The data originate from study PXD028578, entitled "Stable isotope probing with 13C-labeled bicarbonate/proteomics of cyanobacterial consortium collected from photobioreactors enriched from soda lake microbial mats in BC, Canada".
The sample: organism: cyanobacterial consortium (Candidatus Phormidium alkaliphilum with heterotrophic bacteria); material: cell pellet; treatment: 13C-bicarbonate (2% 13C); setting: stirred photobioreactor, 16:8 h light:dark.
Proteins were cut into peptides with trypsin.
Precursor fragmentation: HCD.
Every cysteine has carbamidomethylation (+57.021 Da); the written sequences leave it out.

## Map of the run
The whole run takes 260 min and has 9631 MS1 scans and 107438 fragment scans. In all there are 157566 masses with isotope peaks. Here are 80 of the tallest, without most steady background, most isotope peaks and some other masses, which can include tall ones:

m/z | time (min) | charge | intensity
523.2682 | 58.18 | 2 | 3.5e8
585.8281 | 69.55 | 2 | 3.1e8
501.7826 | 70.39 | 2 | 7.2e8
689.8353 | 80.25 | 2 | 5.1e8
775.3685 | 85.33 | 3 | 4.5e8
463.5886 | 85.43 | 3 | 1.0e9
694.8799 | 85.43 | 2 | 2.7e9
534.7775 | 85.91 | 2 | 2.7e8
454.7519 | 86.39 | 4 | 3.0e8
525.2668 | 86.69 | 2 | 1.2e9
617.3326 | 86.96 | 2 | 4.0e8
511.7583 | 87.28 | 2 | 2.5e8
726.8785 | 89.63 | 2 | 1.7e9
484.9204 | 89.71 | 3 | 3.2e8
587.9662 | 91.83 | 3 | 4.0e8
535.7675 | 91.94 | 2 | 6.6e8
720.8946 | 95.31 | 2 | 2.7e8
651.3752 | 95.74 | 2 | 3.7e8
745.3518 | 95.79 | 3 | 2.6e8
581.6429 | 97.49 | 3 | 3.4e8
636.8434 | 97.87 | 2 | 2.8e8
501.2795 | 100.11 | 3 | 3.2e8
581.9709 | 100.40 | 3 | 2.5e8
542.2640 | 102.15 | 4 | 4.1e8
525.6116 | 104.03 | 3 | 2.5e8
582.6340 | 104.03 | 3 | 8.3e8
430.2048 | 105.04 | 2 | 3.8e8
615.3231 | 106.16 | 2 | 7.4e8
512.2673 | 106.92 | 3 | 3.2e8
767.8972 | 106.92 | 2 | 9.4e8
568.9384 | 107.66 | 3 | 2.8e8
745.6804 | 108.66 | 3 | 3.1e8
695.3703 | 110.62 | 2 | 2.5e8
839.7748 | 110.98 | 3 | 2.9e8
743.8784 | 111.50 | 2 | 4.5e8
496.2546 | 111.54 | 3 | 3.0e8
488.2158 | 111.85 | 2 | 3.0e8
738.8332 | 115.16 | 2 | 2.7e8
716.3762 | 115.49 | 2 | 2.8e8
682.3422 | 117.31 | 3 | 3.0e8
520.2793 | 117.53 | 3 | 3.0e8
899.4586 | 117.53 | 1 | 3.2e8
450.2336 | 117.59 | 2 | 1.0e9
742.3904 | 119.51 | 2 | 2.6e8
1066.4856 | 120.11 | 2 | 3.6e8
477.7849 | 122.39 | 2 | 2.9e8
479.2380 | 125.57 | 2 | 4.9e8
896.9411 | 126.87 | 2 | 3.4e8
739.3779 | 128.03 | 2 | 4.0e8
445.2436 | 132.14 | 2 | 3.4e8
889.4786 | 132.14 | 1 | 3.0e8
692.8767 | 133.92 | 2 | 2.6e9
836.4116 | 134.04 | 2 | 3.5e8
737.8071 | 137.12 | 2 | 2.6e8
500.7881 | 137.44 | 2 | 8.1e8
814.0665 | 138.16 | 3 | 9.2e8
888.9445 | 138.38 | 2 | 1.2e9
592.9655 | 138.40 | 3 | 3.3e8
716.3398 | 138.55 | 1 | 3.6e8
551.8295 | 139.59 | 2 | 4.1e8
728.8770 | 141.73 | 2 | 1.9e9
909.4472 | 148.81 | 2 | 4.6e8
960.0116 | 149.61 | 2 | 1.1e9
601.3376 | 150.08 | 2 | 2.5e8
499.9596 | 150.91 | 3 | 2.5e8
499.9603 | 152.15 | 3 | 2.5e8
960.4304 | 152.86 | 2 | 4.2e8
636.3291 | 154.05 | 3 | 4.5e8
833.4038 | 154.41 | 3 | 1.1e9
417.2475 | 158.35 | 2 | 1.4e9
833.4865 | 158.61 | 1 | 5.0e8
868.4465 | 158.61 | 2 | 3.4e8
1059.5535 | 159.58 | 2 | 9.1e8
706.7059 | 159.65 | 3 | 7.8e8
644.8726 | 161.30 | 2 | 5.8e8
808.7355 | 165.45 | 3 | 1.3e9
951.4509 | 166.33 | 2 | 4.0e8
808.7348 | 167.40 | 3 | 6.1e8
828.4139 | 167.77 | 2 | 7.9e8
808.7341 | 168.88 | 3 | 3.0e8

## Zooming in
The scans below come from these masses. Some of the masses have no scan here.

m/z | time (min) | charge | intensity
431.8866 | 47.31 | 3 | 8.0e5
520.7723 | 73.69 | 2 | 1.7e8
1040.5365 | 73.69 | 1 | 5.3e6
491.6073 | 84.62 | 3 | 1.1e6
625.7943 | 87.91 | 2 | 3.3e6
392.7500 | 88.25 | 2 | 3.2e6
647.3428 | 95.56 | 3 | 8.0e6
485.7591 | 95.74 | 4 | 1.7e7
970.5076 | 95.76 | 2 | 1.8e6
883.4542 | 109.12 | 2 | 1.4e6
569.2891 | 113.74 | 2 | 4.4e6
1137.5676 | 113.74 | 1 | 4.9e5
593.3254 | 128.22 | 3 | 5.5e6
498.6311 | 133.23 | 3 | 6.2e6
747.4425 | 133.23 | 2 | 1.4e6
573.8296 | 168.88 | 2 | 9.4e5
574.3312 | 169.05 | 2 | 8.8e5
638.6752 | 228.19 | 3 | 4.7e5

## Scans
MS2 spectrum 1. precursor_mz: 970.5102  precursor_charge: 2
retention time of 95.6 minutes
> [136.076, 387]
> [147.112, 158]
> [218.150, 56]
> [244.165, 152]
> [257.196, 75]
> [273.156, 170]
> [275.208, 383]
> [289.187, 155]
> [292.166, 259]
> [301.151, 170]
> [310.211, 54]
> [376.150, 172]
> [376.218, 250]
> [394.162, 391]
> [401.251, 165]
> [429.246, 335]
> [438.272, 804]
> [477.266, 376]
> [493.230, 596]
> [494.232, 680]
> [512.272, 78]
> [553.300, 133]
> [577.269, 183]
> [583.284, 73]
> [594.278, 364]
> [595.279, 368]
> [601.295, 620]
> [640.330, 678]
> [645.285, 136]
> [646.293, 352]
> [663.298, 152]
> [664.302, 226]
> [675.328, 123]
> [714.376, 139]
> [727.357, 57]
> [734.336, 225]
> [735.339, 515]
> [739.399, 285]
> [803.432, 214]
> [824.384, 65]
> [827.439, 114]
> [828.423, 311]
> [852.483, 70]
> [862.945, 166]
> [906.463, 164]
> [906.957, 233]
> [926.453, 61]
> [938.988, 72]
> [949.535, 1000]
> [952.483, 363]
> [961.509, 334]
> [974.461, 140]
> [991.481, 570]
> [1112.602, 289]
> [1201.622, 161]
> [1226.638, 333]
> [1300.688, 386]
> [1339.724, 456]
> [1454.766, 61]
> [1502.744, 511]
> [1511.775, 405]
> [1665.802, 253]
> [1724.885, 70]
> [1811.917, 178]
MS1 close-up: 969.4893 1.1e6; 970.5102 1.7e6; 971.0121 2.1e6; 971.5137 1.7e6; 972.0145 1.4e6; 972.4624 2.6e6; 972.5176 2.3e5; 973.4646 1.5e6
Ranking: {"KSGGVGDLNYPLVSDYKK": 0.99}
Peak annotations: y8 (949.54), y3 (438.27), y5 (640.33), b7 (601.30), b10 (991.48), b15 (1502.74), y11 (1339.72), y13 (1511.78), Imm-Y (136.08), b13 (1300.69), y2 (275.21), b5 (429.25), precursor-18^2 (961.51), y10 (1226.64), b9 (828.42), y9 (1112.60), y6 (739.40), YK internal (292.17), b16 (1665.80), y17^2 13C (906.96), y17 (1811.92), b3 (273.16), SGGV internal (301.15), y16^2 (862.95), a5 (401.25), y17^2 (906.46), b12 (1201.62), y1 (147.11), b10-17 (974.46), b8 (714.38), y4 (553.30), PLVSD internal (512.27), y2-18 (257.20), b7-18 (583.28), y16 (1724.89), y7 (852.48), PLV internal (310.21)

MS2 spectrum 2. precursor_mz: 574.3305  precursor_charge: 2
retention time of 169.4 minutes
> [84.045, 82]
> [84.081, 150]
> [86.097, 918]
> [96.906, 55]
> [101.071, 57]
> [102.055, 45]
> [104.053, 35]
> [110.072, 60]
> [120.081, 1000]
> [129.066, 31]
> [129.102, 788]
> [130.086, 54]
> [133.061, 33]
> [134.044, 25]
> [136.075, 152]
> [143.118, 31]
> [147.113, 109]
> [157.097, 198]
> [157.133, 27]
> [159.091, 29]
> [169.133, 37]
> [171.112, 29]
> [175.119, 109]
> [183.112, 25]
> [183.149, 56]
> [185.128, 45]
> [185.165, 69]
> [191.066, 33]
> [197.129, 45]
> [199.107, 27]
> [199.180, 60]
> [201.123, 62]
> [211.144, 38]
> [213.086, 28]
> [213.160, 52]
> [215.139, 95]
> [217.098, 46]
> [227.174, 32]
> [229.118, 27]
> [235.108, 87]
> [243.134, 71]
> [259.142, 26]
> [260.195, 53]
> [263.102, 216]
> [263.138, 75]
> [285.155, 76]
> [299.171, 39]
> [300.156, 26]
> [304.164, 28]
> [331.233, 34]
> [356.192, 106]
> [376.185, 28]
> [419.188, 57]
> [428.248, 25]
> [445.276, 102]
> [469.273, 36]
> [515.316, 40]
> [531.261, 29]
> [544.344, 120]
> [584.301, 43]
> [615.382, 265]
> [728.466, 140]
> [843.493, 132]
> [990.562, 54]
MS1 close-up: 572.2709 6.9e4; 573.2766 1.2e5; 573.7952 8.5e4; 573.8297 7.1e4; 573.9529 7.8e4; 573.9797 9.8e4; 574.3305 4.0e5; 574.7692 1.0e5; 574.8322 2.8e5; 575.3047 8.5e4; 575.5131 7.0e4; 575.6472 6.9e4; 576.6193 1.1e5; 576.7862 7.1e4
Ranking: {"GVFDIAVNAIK picked at isotope +1": 0.99}
Peak annotations: Imm-F (120.08), Imm-L/I (86.10), a2 (129.10), y6 (615.38), FD internal (263.10), b2 (157.10), Imm-K-17 (84.08), y7 (728.47), y8 (843.49), y5 (544.34), y1 (147.11), AVNA internal (356.19), y4 (445.28), FD-28 internal (235.11), AVN internal (285.16), DI-28 internal (201.12), b4 (419.19), y1-17 (130.09), y9 (990.56), y2 (260.20), IA internal (185.13), NAI internal (299.17), y3 (331.23), AV-28 internal (143.12), AV internal (171.11), FDI internal (376.19), b3 (304.16), DI internal (229.12), IA-28 internal (157.13), DIA internal (300.16), y4-17 (428.25)

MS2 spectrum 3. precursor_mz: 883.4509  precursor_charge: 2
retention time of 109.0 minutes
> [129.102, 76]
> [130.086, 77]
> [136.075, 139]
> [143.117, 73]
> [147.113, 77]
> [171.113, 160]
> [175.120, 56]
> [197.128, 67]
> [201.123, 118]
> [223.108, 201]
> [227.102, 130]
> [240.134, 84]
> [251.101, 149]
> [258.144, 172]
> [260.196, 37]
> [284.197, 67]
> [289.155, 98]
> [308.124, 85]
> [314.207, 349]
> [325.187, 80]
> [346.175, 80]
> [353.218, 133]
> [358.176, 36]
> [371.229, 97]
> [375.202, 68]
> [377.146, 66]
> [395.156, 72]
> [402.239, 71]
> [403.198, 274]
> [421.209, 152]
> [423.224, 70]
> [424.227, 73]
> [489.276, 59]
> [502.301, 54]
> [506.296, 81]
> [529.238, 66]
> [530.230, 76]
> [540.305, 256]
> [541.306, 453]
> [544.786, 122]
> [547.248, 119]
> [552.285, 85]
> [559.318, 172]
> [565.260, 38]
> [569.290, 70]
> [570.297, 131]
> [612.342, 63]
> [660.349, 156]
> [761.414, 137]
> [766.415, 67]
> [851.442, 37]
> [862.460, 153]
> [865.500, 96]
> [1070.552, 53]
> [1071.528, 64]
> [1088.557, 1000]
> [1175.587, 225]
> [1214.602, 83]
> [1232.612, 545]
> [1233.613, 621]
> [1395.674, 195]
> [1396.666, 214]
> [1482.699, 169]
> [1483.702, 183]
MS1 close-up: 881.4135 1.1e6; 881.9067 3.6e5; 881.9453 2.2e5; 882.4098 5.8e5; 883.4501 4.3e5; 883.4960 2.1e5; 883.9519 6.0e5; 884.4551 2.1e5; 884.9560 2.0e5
Ranking: {"IGISYGSPETTTGGNALK": 0.99}
Peak annotations: y11 (1088.56), y13 13C (1233.61), y13 (1232.61), y3-17 (314.21), y12 (1175.59), y14 13C (1396.67), SY-28 internal (223.11), y14 (1395.67), y15 13C (1483.70), GIS internal (258.14), y6 (559.32), y15 (1482.70), b2 (171.11), y9 (862.46), GISY internal (421.21), SY internal (251.10), Imm-Y (136.08), y8 (761.41), b4-18 (353.22), PE internal (227.10), y11^2 (544.79), IS internal (201.12), b4 (371.23), SYG internal (308.12), GIS-18 internal (240.13), y13-18 (1214.60), y1-17 (130.09), y1 (147.11), y1-18 (129.10), a2 (143.12), SYGS internal (395.16), y9-17^2 (423.22), b3 (284.20), y11-17 (1071.53), y5 (502.30), y11-18 (1070.55), y2 (260.20)

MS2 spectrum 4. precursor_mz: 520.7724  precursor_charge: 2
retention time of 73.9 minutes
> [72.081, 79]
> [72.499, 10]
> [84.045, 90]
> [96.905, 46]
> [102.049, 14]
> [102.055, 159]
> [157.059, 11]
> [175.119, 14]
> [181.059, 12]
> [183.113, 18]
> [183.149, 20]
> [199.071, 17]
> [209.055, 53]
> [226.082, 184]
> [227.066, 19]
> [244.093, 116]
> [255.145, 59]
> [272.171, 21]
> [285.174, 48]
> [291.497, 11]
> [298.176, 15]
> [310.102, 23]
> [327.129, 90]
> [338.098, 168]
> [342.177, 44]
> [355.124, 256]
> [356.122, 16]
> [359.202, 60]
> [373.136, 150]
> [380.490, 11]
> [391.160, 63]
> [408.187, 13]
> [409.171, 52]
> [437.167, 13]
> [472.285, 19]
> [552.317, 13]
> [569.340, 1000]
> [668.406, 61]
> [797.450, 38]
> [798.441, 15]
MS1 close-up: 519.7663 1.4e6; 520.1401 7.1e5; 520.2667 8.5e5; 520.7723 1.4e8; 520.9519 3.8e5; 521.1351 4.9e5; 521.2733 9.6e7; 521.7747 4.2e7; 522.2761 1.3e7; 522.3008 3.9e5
Ranking: {"DNEIPISPR": 0.90}
Peak annotations: y5 (569.34), NE-18 internal (226.08), Imm-E (102.06), NE internal (244.09), Imm-E-18 (84.05), y3 (359.20), y2-17 (255.15), y5^2 (285.17), y3-17 (342.18), y2 (272.17), y4 (472.29), PIS internal (298.18), y1 (175.12), y5-17 (552.32)

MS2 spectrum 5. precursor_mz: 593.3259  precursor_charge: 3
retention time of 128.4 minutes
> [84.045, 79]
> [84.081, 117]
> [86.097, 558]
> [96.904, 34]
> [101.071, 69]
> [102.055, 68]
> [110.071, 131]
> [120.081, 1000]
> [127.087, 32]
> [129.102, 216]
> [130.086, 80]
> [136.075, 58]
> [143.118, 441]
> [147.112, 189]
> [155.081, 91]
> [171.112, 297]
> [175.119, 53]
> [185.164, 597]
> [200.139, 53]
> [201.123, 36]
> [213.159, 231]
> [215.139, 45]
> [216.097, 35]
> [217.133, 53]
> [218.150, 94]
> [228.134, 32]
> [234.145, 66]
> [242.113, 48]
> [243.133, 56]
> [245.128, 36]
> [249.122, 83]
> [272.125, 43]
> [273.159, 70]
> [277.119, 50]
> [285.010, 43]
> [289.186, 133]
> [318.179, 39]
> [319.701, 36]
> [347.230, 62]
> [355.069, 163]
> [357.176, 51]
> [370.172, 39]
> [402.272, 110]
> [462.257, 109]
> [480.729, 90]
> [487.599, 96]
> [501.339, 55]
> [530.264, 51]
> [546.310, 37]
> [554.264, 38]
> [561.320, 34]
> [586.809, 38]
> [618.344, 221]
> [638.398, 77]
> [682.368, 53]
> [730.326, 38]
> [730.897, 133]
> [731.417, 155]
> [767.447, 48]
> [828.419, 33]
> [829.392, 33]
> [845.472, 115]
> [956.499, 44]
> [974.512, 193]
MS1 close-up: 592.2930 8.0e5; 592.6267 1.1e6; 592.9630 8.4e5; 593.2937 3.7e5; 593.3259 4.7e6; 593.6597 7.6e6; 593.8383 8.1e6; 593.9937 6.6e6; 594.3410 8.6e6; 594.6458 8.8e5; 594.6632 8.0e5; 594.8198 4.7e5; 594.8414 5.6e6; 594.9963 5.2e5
Ranking: {"AVFPGSQGGPLEHVIAAK": 0.99}
Peak annotations: Imm-F (120.08), Imm-L/I (86.10), a2 (143.12), b2 (171.11), y1-18 (129.10), y1 (147.11), y15^2 (730.90), y3 (289.19), Imm-H (110.07), Imm-K-17 (84.08), y4 (402.27), y15^3 (487.60), y2 (218.15), PG internal (155.08), y1-17 (130.09), Imm-E-18 (84.05), y6 (638.40), Imm-Q (101.07), Imm-E (102.06), LE internal (243.13), y5 (501.34), y14^2 (682.37), y2-18 (200.14), FP-28 internal (217.13), PGS internal (242.11), y7 (767.45), LE-28 internal (215.14), b3 (318.18), PGSQ internal (370.17), y11^2 (546.31), y2-17 (201.12), y6^2 (319.70), FP internal (245.13), SQ internal (216.10), PG-28 internal (127.09)
Probable co-eluting peptide: VLENLGVDLSK/2 at m/z 593.84, with b2 (213.16), y2 (234.15), y3 (347.23), y4 (462.26), y5 (561.32), y6 (618.34), y8 (845.47), y9 (974.51)

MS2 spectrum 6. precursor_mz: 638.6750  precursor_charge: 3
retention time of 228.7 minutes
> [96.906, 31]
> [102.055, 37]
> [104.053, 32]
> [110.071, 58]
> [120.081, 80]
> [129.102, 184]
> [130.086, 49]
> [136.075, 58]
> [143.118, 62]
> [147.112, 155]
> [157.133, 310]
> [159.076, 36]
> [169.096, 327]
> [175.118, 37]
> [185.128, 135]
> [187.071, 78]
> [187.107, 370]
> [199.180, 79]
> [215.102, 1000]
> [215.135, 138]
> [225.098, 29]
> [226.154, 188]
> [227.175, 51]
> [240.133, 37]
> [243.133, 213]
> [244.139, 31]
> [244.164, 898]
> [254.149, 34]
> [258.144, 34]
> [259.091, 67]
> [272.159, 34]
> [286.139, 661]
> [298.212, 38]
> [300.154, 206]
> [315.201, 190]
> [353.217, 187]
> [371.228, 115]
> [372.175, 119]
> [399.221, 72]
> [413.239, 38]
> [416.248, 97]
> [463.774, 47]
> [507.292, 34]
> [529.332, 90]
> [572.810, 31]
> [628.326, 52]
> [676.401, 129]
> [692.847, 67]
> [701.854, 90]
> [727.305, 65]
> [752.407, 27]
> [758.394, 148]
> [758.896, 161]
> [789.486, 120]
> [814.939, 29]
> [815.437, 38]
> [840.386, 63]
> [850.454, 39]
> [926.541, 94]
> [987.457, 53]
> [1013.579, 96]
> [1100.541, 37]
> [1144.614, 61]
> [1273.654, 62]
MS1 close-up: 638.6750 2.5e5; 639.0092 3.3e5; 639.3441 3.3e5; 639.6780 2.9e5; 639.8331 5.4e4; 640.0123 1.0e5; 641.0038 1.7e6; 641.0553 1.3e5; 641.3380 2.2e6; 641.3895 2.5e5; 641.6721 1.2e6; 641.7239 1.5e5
Ranking: {"VDAILEEMSHLFLTAPK": 0.99}
Peak annotations: b2 (215.10), y2 (244.16), b3 (286.14), a2 (187.11), AP internal (169.10), AI-28 internal (157.13), LE internal (243.13), DAI internal (300.15), y3 (315.20), y2-18 (226.15), y1-18 (129.10), y13^2 13C (758.90), y1 (147.11), y13^2 (758.39), AI internal (185.13), y6 (676.40), y7 (789.49), LEE internal (372.18), a4 (371.23), y4 (416.25), y9 (1013.58), y8 (926.54), y5 (529.33), y12^2 (701.85), Imm-F (120.08), IL-28 internal (199.18), DA internal (187.07), b4 (399.22), EE internal (259.09), y12-18^2 (692.85), y11 (1273.65), y10 (1144.61), Imm-H (110.07), y11-18^2 (628.33), IL internal (227.18), y1-17 (130.09), y8^2 (463.77), y15^2 (850.45), AIL internal (298.21), DAIL internal (413.24), y14^2 13C (815.44), Imm-E (102.06), DA-28 internal (159.08), y9^2 (507.29), a3 (258.14), Imm-M (104.05), y10^2 (572.81), y14^2 (814.94), SH internal (225.10)

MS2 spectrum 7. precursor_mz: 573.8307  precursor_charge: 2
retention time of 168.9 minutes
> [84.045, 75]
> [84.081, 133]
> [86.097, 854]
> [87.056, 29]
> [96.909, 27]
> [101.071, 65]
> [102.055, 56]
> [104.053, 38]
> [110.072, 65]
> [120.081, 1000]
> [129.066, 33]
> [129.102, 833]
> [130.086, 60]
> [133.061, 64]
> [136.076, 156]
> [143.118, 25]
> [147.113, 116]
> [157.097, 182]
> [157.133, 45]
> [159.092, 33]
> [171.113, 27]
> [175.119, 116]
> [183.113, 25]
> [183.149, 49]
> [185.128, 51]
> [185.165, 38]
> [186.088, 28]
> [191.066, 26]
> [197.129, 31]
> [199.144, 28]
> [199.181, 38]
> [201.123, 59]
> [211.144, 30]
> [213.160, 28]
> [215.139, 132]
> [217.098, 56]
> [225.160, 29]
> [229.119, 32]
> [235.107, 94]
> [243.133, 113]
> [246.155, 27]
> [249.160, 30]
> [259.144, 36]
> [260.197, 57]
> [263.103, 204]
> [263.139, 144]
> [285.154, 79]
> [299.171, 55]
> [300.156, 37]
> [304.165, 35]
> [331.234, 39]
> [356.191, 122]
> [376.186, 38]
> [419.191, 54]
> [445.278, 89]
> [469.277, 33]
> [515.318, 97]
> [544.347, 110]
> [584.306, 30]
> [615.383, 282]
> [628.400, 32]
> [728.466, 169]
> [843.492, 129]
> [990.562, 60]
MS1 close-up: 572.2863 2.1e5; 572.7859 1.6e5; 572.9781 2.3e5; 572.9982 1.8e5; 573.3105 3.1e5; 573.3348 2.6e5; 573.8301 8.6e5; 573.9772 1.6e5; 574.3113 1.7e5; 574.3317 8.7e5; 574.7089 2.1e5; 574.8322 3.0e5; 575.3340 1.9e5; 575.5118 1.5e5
Ranking: {"GVFDIAVNAIK": 0.99}
Peak annotations: Imm-F (120.08), Imm-L/I (86.10), a2 (129.10), y6 (615.38), FD internal (263.10), b2 (157.10), y7 (728.47), Imm-K-17 (84.08), y8 (843.49), AVNA internal (356.19), y1 (147.11), y5 (544.35), FD-28 internal (235.11), y4 (445.28), AVN internal (285.15), y1-17 (130.09), y9 (990.56), DI-28 internal (201.12), y2 (260.20), NAI internal (299.17), b4 (419.19), IA internal (185.13), IA-28 internal (157.13), y3 (331.23), FDI internal (376.19), DIA internal (300.16), b3 (304.17), DI internal (229.12), Imm-N (87.06), NA internal (186.09), AV internal (171.11), AV-28 internal (143.12)

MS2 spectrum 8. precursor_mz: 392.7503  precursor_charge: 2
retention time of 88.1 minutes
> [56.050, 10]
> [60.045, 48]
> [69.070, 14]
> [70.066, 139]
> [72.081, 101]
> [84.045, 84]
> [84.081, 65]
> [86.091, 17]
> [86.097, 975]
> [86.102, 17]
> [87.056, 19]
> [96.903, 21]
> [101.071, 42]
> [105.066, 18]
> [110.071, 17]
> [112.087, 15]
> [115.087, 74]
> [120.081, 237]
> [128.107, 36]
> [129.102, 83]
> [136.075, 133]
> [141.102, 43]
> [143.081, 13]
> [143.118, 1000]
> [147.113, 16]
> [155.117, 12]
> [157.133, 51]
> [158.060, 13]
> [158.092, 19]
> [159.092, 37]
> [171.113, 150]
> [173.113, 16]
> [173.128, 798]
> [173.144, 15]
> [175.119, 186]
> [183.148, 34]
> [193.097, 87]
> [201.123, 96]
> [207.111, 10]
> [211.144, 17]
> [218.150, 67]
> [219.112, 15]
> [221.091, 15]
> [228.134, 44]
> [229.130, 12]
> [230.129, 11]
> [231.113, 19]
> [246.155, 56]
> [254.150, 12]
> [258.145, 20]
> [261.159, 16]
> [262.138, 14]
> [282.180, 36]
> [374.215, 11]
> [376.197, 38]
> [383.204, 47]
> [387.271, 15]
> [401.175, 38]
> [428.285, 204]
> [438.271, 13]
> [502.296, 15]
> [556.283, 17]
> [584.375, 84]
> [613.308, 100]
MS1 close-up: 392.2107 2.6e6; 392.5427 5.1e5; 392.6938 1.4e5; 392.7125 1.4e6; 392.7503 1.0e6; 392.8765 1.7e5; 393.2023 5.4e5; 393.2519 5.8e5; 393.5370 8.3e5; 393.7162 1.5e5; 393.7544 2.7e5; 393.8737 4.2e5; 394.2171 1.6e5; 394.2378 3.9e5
Ranking: {"SIGVPLAK": 0.95}
Peak annotations: IG-28 internal (143.12), Imm-L/I (86.10), a2 (173.13), y4 (428.29), IG internal (171.11), Imm-P (70.07), Imm-V (72.08), b2 (201.12), y6 (584.38), y1-18 (129.10), y2 (218.15), Imm-K-17 (84.08), a1 (60.05), PLA internal (282.18), PL-28 internal (183.15), b3 (258.15), PL internal (211.14), y1 (147.11), GVP internal (254.15)

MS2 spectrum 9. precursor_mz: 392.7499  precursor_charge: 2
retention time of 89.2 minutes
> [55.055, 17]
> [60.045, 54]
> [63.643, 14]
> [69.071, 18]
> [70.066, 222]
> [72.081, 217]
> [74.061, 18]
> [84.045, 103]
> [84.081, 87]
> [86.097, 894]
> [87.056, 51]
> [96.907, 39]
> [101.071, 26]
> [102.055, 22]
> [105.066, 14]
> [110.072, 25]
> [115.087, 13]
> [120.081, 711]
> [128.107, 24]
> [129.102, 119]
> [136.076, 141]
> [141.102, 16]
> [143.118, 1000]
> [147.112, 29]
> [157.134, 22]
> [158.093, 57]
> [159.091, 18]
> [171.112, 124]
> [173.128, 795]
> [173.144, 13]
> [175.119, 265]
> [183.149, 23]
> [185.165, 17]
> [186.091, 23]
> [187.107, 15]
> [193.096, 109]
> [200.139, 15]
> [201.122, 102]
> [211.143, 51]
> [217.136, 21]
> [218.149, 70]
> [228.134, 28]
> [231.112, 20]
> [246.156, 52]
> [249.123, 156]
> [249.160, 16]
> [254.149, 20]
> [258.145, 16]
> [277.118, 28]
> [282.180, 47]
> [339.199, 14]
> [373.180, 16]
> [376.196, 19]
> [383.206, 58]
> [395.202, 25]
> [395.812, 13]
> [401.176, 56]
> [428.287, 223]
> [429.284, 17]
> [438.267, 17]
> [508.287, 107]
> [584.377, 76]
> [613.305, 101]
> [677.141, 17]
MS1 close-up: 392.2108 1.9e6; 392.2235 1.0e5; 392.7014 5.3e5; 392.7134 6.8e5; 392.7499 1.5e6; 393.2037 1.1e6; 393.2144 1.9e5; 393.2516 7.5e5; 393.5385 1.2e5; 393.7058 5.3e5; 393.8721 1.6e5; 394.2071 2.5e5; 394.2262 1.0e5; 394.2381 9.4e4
Same precursor as scan 8. Recurring here: scan 8's b2, b3, y1, y2, y4 and y6.
Ranking: {"SIGVPLAK": 0.95}
Peak annotations: IG-28 internal (143.12), Imm-L/I (86.10), a2 (173.13), y4 (428.29), Imm-P (70.07), Imm-V (72.08), IG internal (171.11), y1-18 (129.10), b2 (201.12), Imm-K-17 (84.08), y6 (584.38), y2 (218.15), a1 (60.05), PL internal (211.14), PLA internal (282.18), y1 (147.11), PL-28 internal (183.15), GVP internal (254.15), b3 (258.15), y2-18 (200.14), b4-18 (339.20)

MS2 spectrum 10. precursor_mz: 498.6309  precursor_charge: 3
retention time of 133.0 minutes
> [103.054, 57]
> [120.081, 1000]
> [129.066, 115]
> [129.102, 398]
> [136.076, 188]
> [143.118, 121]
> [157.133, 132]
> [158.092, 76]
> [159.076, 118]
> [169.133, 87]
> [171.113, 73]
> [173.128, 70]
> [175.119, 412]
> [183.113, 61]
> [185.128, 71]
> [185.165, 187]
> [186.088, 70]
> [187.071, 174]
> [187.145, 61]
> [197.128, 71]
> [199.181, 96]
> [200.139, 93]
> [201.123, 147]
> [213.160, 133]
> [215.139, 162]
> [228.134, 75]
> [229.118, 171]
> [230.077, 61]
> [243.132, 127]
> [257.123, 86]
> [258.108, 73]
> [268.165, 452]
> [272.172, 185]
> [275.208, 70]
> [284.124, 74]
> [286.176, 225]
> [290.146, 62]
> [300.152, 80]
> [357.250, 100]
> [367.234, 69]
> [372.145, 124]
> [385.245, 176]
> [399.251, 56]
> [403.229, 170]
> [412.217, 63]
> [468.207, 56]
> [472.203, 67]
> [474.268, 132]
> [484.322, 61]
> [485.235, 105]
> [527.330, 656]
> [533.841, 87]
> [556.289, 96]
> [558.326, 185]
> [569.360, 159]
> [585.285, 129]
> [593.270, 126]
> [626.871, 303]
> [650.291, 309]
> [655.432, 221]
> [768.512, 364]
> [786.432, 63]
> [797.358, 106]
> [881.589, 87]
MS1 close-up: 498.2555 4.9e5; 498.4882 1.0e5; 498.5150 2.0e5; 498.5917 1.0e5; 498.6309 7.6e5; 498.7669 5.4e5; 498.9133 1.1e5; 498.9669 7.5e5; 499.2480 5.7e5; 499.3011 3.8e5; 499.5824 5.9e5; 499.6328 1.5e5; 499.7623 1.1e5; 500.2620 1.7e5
Ranking: {"GAIDAANILKPALAR": 0.99}
Peak annotations: y5 (527.33), y1 (175.12), y7 (768.51), y12^2 (626.87), y6 (655.43), y11^2 (569.36), b2 (129.07), y10^2 (533.84), y8 (881.59), AAN internal (257.12), y1-17 (158.09), DAA internal (258.11)

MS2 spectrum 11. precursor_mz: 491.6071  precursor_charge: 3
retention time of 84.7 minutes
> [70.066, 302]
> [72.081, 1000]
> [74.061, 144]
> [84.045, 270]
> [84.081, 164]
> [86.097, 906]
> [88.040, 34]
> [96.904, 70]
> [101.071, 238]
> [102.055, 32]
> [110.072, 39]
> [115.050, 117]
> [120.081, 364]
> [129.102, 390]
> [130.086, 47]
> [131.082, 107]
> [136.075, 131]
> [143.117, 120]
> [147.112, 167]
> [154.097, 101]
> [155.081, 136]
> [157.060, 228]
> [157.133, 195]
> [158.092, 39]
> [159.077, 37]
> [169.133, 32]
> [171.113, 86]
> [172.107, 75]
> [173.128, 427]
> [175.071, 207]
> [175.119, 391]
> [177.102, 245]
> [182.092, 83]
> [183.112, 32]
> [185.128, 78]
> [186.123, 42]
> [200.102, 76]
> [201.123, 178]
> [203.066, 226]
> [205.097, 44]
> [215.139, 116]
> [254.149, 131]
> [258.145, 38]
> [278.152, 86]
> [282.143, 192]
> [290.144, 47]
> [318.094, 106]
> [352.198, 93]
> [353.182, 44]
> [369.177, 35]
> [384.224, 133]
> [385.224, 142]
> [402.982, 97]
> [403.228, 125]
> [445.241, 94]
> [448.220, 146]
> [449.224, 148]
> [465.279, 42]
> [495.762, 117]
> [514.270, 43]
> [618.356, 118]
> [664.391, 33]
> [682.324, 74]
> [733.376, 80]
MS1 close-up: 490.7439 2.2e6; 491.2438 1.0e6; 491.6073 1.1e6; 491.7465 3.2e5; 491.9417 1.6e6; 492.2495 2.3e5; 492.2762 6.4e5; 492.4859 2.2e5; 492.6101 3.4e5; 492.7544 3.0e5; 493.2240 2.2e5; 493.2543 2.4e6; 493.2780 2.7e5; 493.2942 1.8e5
Ranking: {"QAVAITGVDSKLDR": 0.99}
Peak annotations: Imm-V (72.08), Imm-L/I (86.10), y1 (175.12), Imm-Q-17 (84.05), a1 (101.07), b3-17 (282.14), Imm-K-17 (84.08), Imm-T (74.06), y3-18 (385.22), y3 (403.23), y5 (618.36), y9^2 (495.76), y8^2 (445.24), b4-18 (352.20), b2-18 (182.09), y6 (733.38), b2 (200.10), a2 (172.11), y2 (290.14), b4-17 (353.18), b5-18 (465.28), y1-17 (158.09), TGV internal (258.15), Imm-D (88.04)

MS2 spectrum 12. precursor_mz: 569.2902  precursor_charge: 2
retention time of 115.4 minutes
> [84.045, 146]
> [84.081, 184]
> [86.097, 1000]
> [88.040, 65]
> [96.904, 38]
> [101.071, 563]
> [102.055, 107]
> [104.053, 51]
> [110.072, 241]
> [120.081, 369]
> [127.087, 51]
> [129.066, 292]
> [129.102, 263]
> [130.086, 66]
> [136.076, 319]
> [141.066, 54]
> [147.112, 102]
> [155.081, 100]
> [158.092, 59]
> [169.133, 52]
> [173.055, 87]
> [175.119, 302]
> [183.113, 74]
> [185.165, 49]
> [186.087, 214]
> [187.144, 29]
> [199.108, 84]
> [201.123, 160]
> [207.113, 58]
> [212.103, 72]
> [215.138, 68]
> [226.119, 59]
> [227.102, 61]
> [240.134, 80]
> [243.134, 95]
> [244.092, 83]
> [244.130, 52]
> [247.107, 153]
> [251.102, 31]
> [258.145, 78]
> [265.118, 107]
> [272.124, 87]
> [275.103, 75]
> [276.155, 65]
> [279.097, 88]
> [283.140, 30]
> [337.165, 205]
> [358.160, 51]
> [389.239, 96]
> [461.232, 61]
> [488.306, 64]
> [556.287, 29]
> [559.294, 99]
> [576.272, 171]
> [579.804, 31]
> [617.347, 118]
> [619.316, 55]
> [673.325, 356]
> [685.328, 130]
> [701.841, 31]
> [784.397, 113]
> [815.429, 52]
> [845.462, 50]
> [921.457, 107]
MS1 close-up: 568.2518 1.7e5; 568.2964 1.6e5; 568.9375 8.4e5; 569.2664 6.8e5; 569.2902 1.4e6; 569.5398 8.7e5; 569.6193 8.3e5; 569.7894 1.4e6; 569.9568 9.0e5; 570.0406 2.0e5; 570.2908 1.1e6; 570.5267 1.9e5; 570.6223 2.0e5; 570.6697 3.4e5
Ranking: {"EYDIEVIEK": 0.99}
Peak annotations: Imm-L/I (86.10), Imm-Y (136.08), y1-18 (129.10), Imm-K-17 (84.08), Imm-E-18 (84.05), y5 (617.35), a2 (265.12), a1 (102.06), y1 (147.11), y3 (389.24), y2-18 (258.15), b2-18 (275.10), y1-17 (130.09), y2 (276.16), Imm-D (88.04), y4 (488.31), DIE internal (358.16), y7 (845.46)

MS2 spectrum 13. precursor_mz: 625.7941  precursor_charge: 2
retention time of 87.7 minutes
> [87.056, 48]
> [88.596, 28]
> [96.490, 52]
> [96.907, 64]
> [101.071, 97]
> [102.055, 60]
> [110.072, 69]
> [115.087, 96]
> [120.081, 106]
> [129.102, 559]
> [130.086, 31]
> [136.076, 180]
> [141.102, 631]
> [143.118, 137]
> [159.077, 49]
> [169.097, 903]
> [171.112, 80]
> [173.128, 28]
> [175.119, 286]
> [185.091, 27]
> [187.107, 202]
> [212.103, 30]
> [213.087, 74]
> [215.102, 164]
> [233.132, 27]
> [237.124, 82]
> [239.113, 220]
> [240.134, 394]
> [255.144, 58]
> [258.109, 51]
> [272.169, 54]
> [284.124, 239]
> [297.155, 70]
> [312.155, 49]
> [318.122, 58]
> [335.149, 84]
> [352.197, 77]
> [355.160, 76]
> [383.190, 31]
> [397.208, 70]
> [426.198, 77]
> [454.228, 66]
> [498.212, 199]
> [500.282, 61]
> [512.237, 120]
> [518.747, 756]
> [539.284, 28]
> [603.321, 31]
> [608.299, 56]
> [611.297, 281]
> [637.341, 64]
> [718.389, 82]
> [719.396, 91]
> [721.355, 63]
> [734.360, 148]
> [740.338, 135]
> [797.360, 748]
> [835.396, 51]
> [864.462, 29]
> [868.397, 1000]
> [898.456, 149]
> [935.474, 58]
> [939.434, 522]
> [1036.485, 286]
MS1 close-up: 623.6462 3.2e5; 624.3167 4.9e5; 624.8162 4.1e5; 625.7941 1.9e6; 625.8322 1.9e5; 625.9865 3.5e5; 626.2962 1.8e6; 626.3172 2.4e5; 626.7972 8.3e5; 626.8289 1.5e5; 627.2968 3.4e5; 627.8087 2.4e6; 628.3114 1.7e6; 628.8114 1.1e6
Ranking: {"VDPAAGELYCR": 0.99}
Peak annotations: y7 (868.40), PA internal (169.10), y9^2 (518.75), y6 (797.36), PA-28 internal (141.10), y8 (939.43), PAA internal (240.13), y1 (175.12), y9 (1036.49), y4 (611.30), DPA internal (284.12), a2 (187.11), y3 (498.21), Imm-Y (136.08), b2 (215.10), y5 (740.34), y2 (335.15), PAAGE internal (426.20), DPAA internal (355.16), DP internal (213.09), PAAG internal (297.16), b5 (454.23), Imm-E (102.06), y2-17 (318.12), AGE internal (258.11), b3 (312.16), b4 (383.19), PAAGEL internal (539.28), DP-28 internal (185.09)

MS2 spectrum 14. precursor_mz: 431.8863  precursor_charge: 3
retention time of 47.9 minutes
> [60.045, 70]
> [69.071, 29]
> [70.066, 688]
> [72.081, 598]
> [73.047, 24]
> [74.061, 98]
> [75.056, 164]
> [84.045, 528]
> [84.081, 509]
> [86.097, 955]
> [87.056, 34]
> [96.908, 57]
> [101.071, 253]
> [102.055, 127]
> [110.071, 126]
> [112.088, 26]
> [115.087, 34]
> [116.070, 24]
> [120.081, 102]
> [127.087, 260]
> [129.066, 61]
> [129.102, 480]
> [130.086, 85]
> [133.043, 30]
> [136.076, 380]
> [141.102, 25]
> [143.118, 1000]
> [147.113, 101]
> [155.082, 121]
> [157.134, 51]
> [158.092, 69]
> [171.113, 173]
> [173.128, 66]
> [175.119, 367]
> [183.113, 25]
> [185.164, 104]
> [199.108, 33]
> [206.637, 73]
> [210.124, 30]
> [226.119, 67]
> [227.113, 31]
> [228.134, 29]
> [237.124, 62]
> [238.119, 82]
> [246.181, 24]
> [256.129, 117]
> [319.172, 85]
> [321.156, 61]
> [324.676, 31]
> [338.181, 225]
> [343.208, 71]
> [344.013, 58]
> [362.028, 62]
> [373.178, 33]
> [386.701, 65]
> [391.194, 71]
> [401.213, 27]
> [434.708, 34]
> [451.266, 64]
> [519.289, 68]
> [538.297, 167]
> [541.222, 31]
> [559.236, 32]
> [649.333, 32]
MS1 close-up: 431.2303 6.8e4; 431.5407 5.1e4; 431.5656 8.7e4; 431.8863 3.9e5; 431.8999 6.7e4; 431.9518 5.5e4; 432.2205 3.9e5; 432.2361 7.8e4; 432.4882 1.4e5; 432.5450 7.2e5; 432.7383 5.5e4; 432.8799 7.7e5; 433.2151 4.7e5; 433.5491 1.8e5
Ranking: {"GIGPTYADKSER": 0.99}
Peak annotations: a2 (143.12), Imm-L/I (86.10), Imm-P (70.07), Imm-E-18 (84.05), Imm-K-17 (84.08), Imm-Y (136.08), y1 (175.12), GP-28 internal (127.09), b2 (171.11), Imm-E (102.06), GP internal (155.08), GPT internal (256.13), Imm-T (74.06), GPT-18 internal (238.12), y3 (391.19), Imm-S (60.05), y1-17 (158.09), y4 (519.29), y7^2 (434.71), y3-18 (373.18), PT internal (199.11), b3-18 (210.12), b3 (228.13), Imm-R-17 (112.09)

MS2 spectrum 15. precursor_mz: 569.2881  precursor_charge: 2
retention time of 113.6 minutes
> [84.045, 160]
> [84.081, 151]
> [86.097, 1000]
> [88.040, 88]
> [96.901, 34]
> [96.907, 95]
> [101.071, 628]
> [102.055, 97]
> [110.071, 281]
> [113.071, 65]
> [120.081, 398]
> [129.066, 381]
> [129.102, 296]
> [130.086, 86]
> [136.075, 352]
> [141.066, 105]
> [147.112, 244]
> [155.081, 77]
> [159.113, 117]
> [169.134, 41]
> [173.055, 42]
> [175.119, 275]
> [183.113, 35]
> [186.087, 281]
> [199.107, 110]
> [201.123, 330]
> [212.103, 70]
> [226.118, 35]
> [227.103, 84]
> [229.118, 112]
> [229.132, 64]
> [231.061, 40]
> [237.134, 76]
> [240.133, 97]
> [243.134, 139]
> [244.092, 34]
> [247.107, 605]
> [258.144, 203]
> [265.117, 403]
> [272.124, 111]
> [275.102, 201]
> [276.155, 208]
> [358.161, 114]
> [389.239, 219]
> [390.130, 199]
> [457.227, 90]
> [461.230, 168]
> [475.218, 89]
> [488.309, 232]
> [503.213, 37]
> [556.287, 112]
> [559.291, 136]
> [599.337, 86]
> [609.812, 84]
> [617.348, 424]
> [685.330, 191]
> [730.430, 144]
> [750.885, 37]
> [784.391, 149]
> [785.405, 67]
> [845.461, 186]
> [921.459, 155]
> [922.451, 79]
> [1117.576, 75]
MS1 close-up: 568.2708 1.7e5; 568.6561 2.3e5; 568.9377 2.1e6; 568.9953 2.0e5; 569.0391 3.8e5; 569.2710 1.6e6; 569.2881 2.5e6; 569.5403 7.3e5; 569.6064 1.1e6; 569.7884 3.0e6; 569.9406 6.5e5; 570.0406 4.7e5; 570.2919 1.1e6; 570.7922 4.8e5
Same precursor as scan 12, but 2 min earlier. Shared peaks include scan 12's y1, y2, y3, y4, y5 and y7.
Ranking: {"EYDIEVIEK": 0.99}
Peak annotations: Imm-L/I (86.10), y5 (617.35), a2 (265.12), Imm-Y (136.08), y1-18 (129.10), y1 (147.11), y4 (488.31), y3 (389.24), y2 (276.16), y2-18 (258.14), b2-18 (275.10), b3-18 (390.13), y7 (845.46), Imm-E-18 (84.05), Imm-K-17 (84.08), y6 (730.43), DIE internal (358.16), a1 (102.06), DIEV internal (457.23), Imm-D (88.04), y5-18 (599.34), y1-17 (130.09), b4-18 (503.21)

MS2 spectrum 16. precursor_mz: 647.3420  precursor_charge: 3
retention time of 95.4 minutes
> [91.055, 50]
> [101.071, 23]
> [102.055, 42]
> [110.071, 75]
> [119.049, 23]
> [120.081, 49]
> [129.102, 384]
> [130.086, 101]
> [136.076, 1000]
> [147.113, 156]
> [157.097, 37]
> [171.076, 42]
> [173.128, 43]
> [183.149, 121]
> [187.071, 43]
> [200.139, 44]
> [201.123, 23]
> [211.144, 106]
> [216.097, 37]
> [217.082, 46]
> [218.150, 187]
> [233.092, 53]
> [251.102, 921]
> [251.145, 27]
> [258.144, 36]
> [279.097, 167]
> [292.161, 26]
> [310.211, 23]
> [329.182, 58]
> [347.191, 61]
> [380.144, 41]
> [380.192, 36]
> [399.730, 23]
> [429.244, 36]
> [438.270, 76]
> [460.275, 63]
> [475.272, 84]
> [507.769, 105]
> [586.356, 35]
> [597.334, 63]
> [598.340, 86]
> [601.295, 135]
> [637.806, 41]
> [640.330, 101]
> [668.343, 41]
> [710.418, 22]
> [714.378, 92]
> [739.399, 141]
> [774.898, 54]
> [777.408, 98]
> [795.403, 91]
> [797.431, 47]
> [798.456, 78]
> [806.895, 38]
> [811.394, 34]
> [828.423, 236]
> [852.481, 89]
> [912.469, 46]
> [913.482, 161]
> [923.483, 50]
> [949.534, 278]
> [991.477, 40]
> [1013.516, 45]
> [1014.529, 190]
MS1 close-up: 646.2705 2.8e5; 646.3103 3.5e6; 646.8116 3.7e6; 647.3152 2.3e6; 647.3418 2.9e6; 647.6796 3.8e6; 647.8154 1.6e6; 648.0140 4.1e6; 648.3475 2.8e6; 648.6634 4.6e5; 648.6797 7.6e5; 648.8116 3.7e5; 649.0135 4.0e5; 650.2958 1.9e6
The same neutral mass as scan 1, at another charge and at about the same time. Shared peaks include that scan's b9, b10, y1, y3, y5, y6, y7 and y8.
Ranking: {"KSGGVGDLNYPLVSDYKK": 0.99}
Peak annotations: Imm-Y (136.08), y1-18 (129.10), y8 (949.53), b9 (828.42), y1 (147.11), y6 (739.40), b7 (601.30), y5 (640.33), y1-17 (130.09), b8 (714.38), y7 (852.48), y8^2 (475.27), y3 (438.27), b10 (991.48), b5 (429.24), b9-17 (811.39), PLV internal (310.21)
Probable co-eluting peptide: DYTDSLHLEAK/2 at m/z 646.31, with y2 (218.15), b2 (279.10), y3 (347.19), b3 (380.14), y4 (460.28), y5 (597.33), y6 (710.42)

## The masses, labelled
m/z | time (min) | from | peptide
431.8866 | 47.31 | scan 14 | GIGPTYADKSER
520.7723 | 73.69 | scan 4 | DNEIPISPR
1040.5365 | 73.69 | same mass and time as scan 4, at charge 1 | DNEIPISPR
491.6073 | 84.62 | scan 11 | QAVAITGVDSKLDR
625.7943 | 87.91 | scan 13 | VDPAAGELYCR
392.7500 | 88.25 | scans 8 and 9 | SIGVPLAK
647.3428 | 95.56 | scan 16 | KSGGVGDLNYPLVSDYKK
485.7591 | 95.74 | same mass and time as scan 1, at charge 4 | KSGGVGDLNYPLVSDYKK
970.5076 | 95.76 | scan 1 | KSGGVGDLNYPLVSDYKK
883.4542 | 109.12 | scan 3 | IGISYGSPETTTGGNALK
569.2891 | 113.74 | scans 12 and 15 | EYDIEVIEK
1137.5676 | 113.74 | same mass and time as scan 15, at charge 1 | EYDIEVIEK
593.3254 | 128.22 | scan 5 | AVFPGSQGGPLEHVIAAK
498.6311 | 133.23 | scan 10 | GAIDAANILKPALAR
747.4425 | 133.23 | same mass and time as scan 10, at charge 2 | GAIDAANILKPALAR
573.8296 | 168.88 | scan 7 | GVFDIAVNAIK
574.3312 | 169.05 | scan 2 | GVFDIAVNAIK picked at isotope +1
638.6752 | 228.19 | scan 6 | VDAILEEMSHLFLTAPK